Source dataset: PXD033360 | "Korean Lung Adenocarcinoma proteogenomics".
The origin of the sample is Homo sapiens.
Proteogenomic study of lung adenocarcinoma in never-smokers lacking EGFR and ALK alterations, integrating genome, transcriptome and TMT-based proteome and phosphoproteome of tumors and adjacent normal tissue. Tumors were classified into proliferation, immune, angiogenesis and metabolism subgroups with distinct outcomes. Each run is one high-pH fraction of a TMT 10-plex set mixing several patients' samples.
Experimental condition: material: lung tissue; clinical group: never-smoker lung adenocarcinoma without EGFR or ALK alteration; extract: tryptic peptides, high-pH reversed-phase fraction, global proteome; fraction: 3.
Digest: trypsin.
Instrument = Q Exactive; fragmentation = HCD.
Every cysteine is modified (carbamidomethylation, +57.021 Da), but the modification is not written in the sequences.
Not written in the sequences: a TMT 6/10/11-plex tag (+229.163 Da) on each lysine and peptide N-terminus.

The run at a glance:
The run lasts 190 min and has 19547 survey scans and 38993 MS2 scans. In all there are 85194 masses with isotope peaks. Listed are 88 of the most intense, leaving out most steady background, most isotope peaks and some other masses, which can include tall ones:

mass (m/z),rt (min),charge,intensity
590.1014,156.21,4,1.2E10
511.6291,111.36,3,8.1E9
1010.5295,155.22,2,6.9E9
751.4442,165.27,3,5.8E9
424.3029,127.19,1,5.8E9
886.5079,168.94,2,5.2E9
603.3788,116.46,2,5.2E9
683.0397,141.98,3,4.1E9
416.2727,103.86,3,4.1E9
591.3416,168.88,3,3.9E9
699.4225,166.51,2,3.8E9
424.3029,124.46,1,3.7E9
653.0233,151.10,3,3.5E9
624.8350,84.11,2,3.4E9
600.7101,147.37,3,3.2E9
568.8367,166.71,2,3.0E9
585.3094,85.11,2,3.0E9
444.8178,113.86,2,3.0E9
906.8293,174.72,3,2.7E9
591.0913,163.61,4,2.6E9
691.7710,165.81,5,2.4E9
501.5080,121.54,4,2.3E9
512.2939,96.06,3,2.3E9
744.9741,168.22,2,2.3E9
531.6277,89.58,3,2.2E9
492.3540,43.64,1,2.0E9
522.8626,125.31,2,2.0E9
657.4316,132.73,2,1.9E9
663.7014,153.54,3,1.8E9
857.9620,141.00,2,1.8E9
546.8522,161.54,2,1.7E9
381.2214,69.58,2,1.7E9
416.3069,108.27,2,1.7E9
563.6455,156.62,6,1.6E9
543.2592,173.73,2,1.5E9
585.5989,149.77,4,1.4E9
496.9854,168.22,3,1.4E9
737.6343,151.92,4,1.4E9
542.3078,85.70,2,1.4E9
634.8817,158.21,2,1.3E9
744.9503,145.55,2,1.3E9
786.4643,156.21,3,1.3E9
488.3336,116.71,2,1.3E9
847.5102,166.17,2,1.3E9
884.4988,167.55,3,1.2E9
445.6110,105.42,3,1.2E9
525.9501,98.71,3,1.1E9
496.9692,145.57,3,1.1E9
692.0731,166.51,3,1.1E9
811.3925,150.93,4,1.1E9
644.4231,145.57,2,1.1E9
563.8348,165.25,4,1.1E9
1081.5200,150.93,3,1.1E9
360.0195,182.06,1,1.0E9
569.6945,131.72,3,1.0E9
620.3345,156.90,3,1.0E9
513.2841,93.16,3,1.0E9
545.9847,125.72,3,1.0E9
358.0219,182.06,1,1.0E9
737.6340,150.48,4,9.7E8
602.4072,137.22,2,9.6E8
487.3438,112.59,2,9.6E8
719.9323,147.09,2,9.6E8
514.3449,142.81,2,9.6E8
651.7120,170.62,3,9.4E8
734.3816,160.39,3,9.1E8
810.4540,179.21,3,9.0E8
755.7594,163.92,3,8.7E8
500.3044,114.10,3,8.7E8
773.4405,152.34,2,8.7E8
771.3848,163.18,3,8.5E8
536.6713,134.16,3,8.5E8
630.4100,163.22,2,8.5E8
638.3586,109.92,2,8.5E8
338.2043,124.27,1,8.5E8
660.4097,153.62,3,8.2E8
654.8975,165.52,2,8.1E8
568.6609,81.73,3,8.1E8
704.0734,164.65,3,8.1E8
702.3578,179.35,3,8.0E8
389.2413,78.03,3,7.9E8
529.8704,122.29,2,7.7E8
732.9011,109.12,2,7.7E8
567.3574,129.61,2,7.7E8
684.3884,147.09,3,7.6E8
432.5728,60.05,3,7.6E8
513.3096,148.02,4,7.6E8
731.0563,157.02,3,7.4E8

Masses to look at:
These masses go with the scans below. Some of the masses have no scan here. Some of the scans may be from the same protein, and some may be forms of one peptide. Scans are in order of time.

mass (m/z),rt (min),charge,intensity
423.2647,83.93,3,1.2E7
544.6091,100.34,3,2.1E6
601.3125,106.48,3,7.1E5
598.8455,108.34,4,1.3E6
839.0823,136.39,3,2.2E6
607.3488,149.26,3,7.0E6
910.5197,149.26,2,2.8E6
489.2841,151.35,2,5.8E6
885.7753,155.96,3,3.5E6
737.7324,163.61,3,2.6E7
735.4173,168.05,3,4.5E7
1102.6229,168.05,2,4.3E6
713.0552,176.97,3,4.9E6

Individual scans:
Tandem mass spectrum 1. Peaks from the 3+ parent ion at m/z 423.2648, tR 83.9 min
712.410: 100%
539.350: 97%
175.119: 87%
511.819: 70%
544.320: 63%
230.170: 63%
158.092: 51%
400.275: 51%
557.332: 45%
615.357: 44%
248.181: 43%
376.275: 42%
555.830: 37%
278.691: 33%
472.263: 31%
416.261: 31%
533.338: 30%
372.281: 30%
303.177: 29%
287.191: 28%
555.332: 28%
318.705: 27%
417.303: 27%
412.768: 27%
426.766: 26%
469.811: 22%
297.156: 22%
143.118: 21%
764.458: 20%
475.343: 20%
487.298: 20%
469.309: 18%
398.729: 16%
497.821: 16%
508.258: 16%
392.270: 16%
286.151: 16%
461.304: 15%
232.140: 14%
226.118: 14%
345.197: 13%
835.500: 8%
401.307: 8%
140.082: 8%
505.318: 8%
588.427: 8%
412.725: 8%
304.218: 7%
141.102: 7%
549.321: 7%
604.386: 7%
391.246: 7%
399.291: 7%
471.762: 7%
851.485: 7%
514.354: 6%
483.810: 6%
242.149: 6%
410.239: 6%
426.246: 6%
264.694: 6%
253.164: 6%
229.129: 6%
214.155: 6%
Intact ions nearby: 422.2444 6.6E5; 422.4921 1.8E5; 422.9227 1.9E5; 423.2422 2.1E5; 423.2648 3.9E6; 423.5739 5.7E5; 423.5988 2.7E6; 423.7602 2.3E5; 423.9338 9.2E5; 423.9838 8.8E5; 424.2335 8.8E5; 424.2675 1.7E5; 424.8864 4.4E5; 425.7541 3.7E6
Call: GIRPAGALGAR
Match probability: 0.99
Source protein: Protoporphyrinogen oxidase (PPOX, P50336)
Annotation:
mz,ion
712.410,y8
539.350,b3-NH3
175.119,y1
511.819,b9++
544.320,y6
230.170,whole tag
158.092,y1-NH3
400.275,b2
615.357,y7
278.691,b3++
416.261,y4
372.281,a2
303.177,y3
287.191,b1
318.705,b4-NH3++
426.766,b7++
297.156,internal PAGA
764.458,b6-NH3
487.298,y5
286.151,y3-NH3
226.118,internal PAG
835.500,b7-NH3
391.246,b6++
851.485,y9-NH3
242.149,internal GAL
410.239,internal PAGAL
426.246,y9-NH3++
229.129,y2-NH3

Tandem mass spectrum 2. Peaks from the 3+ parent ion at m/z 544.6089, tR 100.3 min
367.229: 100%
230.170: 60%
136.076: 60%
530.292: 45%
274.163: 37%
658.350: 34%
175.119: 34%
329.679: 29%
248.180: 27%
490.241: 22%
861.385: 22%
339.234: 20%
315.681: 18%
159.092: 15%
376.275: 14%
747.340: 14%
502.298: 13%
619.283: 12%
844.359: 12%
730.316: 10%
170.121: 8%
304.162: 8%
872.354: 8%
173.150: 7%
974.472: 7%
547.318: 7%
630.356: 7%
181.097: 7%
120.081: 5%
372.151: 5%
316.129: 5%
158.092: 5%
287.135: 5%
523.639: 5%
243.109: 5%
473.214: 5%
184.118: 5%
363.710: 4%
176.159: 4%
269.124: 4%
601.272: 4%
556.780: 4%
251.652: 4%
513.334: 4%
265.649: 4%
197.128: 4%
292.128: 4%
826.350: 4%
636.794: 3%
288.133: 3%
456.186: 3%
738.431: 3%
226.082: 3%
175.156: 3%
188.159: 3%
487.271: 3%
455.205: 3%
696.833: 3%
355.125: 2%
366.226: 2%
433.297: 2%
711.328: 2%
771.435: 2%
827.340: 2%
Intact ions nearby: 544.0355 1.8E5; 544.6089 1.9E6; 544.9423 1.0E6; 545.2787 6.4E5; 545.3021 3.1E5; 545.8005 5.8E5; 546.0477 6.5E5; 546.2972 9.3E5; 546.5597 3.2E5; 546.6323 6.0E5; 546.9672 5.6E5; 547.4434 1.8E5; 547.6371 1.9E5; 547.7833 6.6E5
Call: HYQINQQ[+0.9840]WER
Match probability: 0.98
Source protein: Fibronectin (FN1, P02751)
Annotation:
mz,ion
367.229,b1
230.170,whole tag
136.076,imm(Y)
530.292,b2
658.350,b3
175.119,y1
329.679,b3++
490.241,y3
861.385,y6
339.234,a1
159.092,imm(W)
747.340,y5
502.298,a2
619.283,y4
844.359,y6-NH3
730.316,y5-NH3
304.162,y2
974.472,y7
630.356,a3
372.151,internal NQQ[+0.9840]
316.129,internal Q[+0.9840]W
158.092,y1-NH3
287.135,y2-NH3
243.109,internal NQ
473.214,y3-NH3
184.118,b1++
601.272,y4-H2O
265.649,b2++
292.128,internal YQ
288.133,internal Q[+0.9840]W-CO
771.435,b4

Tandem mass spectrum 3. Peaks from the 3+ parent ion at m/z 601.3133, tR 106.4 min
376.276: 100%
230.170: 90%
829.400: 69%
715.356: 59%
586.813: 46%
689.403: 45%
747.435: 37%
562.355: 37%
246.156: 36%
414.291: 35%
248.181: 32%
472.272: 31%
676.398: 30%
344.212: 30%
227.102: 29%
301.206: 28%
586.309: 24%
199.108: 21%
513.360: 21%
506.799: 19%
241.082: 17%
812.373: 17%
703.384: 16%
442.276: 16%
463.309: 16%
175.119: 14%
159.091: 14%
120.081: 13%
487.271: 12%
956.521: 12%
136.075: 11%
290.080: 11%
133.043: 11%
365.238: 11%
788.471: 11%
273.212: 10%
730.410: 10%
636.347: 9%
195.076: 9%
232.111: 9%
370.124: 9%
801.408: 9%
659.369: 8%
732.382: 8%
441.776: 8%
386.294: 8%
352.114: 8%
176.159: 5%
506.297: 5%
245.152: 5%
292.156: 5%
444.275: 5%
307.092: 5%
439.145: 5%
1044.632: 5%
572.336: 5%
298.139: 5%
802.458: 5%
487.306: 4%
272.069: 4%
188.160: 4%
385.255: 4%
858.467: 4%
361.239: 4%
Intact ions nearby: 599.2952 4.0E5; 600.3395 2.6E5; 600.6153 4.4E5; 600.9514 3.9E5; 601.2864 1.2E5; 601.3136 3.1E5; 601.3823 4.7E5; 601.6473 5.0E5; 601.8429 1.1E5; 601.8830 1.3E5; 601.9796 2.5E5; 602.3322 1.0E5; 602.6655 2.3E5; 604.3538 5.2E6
Call: NQQDNPEANWK
Match probability: 0.99
Source protein: DnaJ homolog subfamily C member 13 (DNAJC13, O75165)
Annotation:
mz,ion
376.276,y1
230.170,whole tag
829.400,b5
715.356,b4
747.435,y4
562.355,y2
472.272,b2
676.398,y3
344.212,b1
812.373,b5-NH3
159.091,imm(W)
487.271,y6++
730.410,y4-NH3
801.408,a5
659.369,y3-NH3
444.275,a2
572.336,a3
298.139,internal PEA
858.467,y5-H2O

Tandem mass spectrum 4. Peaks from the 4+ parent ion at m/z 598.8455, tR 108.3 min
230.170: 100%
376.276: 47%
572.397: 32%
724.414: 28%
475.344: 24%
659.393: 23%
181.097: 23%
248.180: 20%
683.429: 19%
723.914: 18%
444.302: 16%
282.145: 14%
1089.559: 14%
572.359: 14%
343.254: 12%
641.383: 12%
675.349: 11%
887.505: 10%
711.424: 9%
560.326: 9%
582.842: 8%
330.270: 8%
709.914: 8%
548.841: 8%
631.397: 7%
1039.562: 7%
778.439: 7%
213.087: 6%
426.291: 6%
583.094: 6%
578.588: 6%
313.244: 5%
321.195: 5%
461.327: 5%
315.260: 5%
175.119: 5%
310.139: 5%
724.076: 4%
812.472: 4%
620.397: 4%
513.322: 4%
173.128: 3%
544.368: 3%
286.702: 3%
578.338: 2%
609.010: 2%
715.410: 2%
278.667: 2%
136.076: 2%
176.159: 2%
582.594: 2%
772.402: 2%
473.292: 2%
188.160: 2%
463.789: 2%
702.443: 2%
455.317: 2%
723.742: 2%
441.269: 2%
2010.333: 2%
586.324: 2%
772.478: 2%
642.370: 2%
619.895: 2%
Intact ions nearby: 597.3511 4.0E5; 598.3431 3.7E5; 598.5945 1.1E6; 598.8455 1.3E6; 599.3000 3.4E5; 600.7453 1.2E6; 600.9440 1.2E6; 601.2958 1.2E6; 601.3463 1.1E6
Call: LTQSLDSDKPM[+15.9949]EPVK at M+1
Match probability: 0.80
Alternatives: LTQSLDSDKP[+15.9949]MEPVK at M+1 0.05
These differ only in where the modification sits.
Source protein: Ras-associated and pleckstrin homology domains-containing protein 1 (RAPH1, Q70E73)
Annotation for the first candidate:
mz,ion
230.170,whole tag
376.276,y1
572.397,y3
724.414,b9++ iso1
475.344,y2
659.393,b4
683.429,y4-H2O
723.914,b9++
444.302,b2
1089.559,b8
572.359,b3
343.254,b1
641.383,b4-H2O
675.349,internal DSDK
887.505,b6
560.326,internal SDK
582.842,p-CH4SO++++ iso1
631.397,a4
426.291,b2-H2O
583.094,p-CH4SO++++ iso2
315.260,a1
544.368,a3
286.702,y3++
582.594,p-CH4SO++++
473.292,internal DK
455.317,internal KP
772.478,b5
642.370,b4-NH3

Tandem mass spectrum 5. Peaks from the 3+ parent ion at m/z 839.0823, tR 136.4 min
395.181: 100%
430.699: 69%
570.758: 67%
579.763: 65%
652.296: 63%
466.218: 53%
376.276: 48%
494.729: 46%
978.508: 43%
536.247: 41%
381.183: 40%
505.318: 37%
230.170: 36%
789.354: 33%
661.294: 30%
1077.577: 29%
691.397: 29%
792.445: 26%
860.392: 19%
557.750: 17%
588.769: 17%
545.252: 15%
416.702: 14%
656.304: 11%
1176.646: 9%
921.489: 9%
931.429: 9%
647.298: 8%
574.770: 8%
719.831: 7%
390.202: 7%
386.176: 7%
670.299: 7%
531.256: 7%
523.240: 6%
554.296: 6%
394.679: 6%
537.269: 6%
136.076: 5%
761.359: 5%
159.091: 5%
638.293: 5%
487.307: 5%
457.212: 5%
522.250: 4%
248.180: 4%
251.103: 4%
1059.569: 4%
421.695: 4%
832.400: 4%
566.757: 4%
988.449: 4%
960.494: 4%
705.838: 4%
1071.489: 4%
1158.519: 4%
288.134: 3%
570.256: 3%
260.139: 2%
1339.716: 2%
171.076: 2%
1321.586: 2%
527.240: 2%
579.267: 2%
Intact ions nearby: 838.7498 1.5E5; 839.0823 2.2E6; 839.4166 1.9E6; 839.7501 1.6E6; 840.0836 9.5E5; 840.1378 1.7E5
Call: CFDHAAGTSYVVGETWEK
Match probability: 0.99
Source protein: Fibronectin (FN1, P02751)
Annotation:
mz,ion
395.181,b4++
430.699,b5++
579.763,b9-H2O++
652.296,b3
466.218,b6++
376.276,y1
494.729,b7++
978.508,y6
536.247,b8-H2O++
505.318,y2
230.170,whole tag
789.354,b4
661.294,b10-H2O++
1077.577,y7
691.397,y3
792.445,y4
860.392,b5
588.769,b9++
545.252,b8++
1176.646,y8
921.489,y5
931.429,b6
719.831,b11++
390.202,b1
386.176,b4-H2O++
670.299,b10++
537.269,b2
136.076,imm(Y)
761.359,a4
159.091,imm(W)
487.307,y2-H2O
457.212,b6-H2O++
251.103,internal SY
1059.569,y7-H2O
421.695,b5-H2O++
832.400,a5
988.449,b7
960.494,y6-H2O
1071.489,b8-H2O
1158.519,b9-H2O
288.134,internal TW
260.139,internal TW-CO
1339.716,y9
1321.586,b10-H2O

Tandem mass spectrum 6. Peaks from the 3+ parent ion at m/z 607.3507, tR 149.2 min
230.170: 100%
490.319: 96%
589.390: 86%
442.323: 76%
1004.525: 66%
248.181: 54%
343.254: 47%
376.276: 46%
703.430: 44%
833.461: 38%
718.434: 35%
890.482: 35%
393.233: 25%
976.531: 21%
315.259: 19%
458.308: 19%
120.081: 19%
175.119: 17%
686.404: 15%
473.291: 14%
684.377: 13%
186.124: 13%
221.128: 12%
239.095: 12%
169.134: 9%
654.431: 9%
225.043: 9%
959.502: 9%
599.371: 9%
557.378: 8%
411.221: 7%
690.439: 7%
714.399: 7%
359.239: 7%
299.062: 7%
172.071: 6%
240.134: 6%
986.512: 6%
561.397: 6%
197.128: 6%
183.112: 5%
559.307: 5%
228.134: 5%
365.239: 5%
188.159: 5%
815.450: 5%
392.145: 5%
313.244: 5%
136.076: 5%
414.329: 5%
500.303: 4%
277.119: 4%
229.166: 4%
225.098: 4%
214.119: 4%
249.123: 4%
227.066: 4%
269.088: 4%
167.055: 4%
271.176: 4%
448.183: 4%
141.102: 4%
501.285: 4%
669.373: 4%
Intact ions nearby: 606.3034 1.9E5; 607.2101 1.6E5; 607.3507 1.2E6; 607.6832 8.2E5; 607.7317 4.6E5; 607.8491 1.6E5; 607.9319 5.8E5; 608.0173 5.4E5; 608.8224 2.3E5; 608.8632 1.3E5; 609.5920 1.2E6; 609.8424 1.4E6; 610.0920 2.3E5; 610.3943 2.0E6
Call: IVFEDGNINVNK
Match probability: 0.99
Source protein: Dihydropyrimidinase-related protein 1 (CRMP1, Q14194)
Annotation:
mz,ion
230.170,whole tag
490.319,y2
589.390,b3
442.323,b2
1004.525,b7
343.254,b1
376.276,y1
703.430,y4
833.461,b5
718.434,b4
890.482,b6
976.531,a7
315.259,a1
120.081,imm(F)
686.404,y4-NH3
473.291,y2-NH3
186.124,internal NV-CO
411.221,y9+++
690.439,a4
172.071,internal GN
986.512,b7-H2O
561.397,a3
228.134,internal NI
815.450,b5-H2O
392.145,internal FED
414.329,a2
277.119,internal FE
214.119,internal NV
249.123,internal FE-CO

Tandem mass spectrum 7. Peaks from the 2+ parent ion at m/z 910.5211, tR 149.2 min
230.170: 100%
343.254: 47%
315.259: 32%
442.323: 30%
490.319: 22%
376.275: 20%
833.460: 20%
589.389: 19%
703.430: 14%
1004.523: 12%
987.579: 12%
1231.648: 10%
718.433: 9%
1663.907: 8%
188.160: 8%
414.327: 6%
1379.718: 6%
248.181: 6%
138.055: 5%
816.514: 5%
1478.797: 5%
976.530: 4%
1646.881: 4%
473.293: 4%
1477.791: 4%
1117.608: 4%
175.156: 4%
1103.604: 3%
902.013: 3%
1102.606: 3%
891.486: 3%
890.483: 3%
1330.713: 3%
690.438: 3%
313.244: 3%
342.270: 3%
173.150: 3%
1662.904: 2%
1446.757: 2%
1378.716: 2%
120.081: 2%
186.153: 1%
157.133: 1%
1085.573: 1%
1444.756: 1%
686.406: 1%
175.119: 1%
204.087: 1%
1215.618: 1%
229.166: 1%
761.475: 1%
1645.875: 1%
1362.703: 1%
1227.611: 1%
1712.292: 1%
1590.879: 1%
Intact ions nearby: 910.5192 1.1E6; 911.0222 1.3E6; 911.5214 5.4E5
Same neutral mass as scan 6, at another charge and at about the same time. The peaks in common include that scan's b3, b4, b5, b6, b7, y1, y2 and y4.
Call: IVFEDGNINVNK
Match probability: 0.99
Source protein: Dihydropyrimidinase-related protein 1 (CRMP1, Q14194)
Annotation:
mz,ion
230.170,whole tag
343.254,b1
315.259,a1
442.323,b2
490.319,y2
376.275,y1
833.460,b5
589.389,b3
703.430,y4
1004.523,b7
987.579,y7
1231.648,b9
718.433,b4
414.327,a2
816.514,y5
1478.797,y11 iso1
976.530,a7
473.293,y2-NH3
1477.791,y11
1117.608,b8
1103.604,y8 iso1
902.013,p-NH3++
1102.606,y8
891.486,b6 iso1
890.483,b6
1330.713,b10
690.438,a4
1378.716,y10
120.081,imm(F)
1085.573,y8-NH3
1444.756,b11
686.406,y4-NH3

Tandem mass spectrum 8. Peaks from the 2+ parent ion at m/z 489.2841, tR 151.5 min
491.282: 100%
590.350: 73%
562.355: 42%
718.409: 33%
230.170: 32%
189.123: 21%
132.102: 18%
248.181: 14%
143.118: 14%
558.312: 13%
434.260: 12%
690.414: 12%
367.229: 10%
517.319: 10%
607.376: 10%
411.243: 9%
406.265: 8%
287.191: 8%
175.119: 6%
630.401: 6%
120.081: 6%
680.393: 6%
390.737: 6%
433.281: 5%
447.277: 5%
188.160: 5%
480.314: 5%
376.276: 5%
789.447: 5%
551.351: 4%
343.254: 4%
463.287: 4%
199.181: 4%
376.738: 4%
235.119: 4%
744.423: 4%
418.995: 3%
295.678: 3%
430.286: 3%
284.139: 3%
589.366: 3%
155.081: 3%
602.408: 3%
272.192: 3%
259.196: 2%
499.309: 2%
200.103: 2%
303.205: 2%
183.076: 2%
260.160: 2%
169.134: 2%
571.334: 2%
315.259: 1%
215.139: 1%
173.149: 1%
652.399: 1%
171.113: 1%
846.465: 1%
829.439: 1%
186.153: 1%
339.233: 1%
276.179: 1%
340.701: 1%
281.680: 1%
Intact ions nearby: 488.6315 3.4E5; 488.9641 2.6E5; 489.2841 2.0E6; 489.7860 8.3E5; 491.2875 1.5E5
Call: GFGVQAGL
Match probability: 0.99
Source protein: NADH dehydrogenase [ubiquinone] flavoprotein 2, mitochondrial (NDUFV2, P19404)
Annotation:
mz,ion
491.282,b3
590.350,b4
562.355,a4
718.409,b5
230.170,whole tag
189.123,y2
132.102,y1
434.260,b2
690.414,a5
406.265,a2
287.191,b1
120.081,imm(F)
789.447,b6
463.287,a3
259.196,a1
200.103,internal QA
260.160,y3
171.113,y2-H2O
846.465,b7
829.439,b7-NH3

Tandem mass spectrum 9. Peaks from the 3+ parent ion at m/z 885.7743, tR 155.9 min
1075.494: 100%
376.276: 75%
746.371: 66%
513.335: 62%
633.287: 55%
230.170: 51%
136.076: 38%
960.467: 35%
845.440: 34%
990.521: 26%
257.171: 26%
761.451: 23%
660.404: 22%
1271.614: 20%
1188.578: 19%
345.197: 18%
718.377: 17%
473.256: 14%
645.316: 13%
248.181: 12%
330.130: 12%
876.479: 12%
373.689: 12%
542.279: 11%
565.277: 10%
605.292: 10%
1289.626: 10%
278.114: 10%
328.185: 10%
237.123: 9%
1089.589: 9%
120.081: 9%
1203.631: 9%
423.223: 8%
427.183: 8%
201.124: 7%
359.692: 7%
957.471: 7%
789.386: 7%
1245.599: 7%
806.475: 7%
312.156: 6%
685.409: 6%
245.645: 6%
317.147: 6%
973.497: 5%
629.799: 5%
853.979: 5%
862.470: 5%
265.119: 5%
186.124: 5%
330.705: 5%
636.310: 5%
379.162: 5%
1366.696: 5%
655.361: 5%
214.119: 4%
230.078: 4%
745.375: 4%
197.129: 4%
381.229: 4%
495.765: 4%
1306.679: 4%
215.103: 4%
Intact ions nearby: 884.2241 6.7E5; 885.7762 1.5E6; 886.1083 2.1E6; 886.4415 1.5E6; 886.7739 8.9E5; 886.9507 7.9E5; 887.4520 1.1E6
Call: DQCIVDDITYNVNDTFHK
Match probability: 0.99
Source protein: Fibronectin (FN1, P02751)
Annotation:
mz,ion
1075.494,b7
376.276,y1
746.371,b4
513.335,y2
633.287,b3
230.170,whole tag
136.076,imm(Y)
960.467,b6
845.440,b5
990.521,y6
257.171,y2++
761.451,y4
660.404,y3
1271.614,b9-H2O
1188.578,b8
345.197,b1
718.377,a4
473.256,b2
330.130,internal VDD
876.479,y5
605.292,a3
1289.626,b9
278.114,internal YN
328.185,internal IVD
237.123,internal TY-CO
1089.589,y7
120.081,imm(F)
1203.631,y8
973.497,y6-NH3
265.119,internal TY
186.124,internal NV-CO
330.705,y3++
379.162,internal TYN
1366.696,y9
214.119,internal NV
230.078,internal ND
381.229,y4++
495.765,y6++
215.103,internal VD

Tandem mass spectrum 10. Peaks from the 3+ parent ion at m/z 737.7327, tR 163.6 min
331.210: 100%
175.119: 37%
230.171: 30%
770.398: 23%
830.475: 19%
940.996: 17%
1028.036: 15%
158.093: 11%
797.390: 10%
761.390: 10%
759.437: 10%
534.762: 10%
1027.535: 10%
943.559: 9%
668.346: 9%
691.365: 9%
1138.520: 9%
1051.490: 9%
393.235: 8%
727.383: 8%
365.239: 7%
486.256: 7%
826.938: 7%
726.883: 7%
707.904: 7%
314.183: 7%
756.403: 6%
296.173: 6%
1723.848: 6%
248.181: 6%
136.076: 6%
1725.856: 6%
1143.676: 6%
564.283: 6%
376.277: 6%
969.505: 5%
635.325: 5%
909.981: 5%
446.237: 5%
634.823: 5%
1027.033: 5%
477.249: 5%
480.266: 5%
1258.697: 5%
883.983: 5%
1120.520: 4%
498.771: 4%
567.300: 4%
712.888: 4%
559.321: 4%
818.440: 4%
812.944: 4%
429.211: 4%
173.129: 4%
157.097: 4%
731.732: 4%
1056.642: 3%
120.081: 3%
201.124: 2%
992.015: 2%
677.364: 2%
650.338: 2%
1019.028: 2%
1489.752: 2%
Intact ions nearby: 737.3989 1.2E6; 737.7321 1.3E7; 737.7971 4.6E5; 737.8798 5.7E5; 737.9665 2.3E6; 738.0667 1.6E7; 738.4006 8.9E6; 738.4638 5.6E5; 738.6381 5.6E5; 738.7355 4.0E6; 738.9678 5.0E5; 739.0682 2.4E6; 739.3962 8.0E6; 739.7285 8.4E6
Call: YSSTERDSLLASLLDGVR
Match probability: 0.99
Source protein: DnaJ homolog subfamily C member 13 (DNAJC13, O75165)
Annotation:
mz,ion
331.210,y3
175.119,y1
230.171,whole tag
770.398,b12++
830.475,y8
940.996,b15++
158.093,y1-NH3
797.390,b5
761.390,b12-H2O++
759.437,y7
534.762,b7++
943.559,y9
668.346,b4
691.365,b10++
1138.520,b8-NH3
1051.490,b7-NH3
393.235,b1
727.383,b11++ iso1
365.239,a1
826.938,b13++
726.883,b11++
707.904,y13++
314.183,y3-NH3
136.076,imm(Y)
1143.676,y11
969.505,b16++
635.325,b9++ iso1
909.981,y17++
446.237,y4
634.823,b9++
477.249,b6++
480.266,b2
1258.697,y12
567.300,b3
559.321,y5
429.211,y4-NH3
173.129,internal SL-CO
157.097,internal GV
731.732,p-H2O+++
1056.642,y10
201.124,internal SL
650.338,b4-H2O

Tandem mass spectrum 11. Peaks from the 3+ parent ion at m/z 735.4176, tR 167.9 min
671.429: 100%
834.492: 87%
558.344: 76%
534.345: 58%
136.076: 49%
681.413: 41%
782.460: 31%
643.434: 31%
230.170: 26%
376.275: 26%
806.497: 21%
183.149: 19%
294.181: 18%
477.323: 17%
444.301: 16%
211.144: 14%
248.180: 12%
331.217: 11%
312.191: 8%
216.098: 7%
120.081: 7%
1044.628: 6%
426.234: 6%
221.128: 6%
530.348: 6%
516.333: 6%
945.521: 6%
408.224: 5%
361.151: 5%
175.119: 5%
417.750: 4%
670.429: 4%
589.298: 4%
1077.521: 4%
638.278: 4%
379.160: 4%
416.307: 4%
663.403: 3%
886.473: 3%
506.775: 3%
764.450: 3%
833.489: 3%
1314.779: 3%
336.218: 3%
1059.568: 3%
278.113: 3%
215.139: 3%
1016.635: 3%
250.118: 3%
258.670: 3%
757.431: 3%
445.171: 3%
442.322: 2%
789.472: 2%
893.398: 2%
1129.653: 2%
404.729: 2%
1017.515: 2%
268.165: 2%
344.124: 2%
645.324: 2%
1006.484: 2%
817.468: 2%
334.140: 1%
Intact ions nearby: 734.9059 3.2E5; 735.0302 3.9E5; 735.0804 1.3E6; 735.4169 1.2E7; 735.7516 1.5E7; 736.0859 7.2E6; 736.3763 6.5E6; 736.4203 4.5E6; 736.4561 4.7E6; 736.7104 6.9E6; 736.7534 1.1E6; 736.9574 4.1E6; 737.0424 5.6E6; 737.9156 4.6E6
Call: TINLYPLTNYTFGTK
Match probability: 0.99
Source protein: Cleavage and polyadenylation specificity factor subunit 5 (NUDT21, O43809)
Annotation:
mz,ion
671.429,b4
834.492,b5
558.344,b3
534.345,y3
136.076,imm(Y)
681.413,y4
782.460,y5
643.434,a4
230.170,whole tag
376.275,y1
806.497,a5
183.149,internal PL-CO
294.181,internal PLT-H2O
477.323,y2
444.301,b2
211.144,internal PL
331.217,b1
312.191,internal PLT
216.098,internal TN
120.081,imm(F)
1044.628,b7
426.234,internal PLTN
530.348,a3
516.333,y3-H2O
945.521,y6
361.151,internal TNY-H2O
589.298,internal PLTNY
379.160,internal TNY
416.307,a2
663.403,y4-H2O
764.450,y5-H2O
1059.568,y7
278.113,internal NY
215.139,internal LT
1016.635,a7
250.118,internal NY-CO
258.670,y3-H2O++
817.468,b5-NH3

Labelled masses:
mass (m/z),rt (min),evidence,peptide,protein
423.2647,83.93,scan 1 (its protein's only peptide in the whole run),GIRPAGALGAR,PPOX (rests on one peptide)
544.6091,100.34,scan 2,HYQINQQ[+0.9840]WER,FN1
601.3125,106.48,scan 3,NQQDNPEANWK,DNAJC13
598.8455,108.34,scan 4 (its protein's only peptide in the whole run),LTQSLDSDKPM[+15.9949]EPVK at M+1 (site uncertain),RAPH1 (rests on one peptide)
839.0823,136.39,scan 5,CFDHAAGTSYVVGETWEK,FN1
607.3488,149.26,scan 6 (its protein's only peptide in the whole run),IVFEDGNINVNK,CRMP1 (rests on one peptide)
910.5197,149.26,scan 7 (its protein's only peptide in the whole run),IVFEDGNINVNK,CRMP1 (rests on one peptide)
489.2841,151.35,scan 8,GFGVQAGL,NDUFV2
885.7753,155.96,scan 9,DQCIVDDITYNVNDTFHK,FN1
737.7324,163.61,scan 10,YSSTERDSLLASLLDGVR,DNAJC13
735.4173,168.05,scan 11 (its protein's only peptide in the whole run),TINLYPLTNYTFGTK,NUDT21 (rests on one peptide)
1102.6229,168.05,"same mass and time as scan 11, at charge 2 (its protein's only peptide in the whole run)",TINLYPLTNYTFGTK,NUDT21 (rests on one peptide)
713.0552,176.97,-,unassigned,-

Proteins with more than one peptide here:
- Scans 2, 5 and 9: 3 peptides of Fibronectin (FN1, P02751). These scans cover residues 58-67, 186-203 and 516-533 of its 2477 residues.
- Scans 3 and 10: 2 peptides of DnaJ homolog subfamily C member 13 (DNAJC13, O75165). These scans cover residues 306-323 and 1952-1962 of its 2243 residues.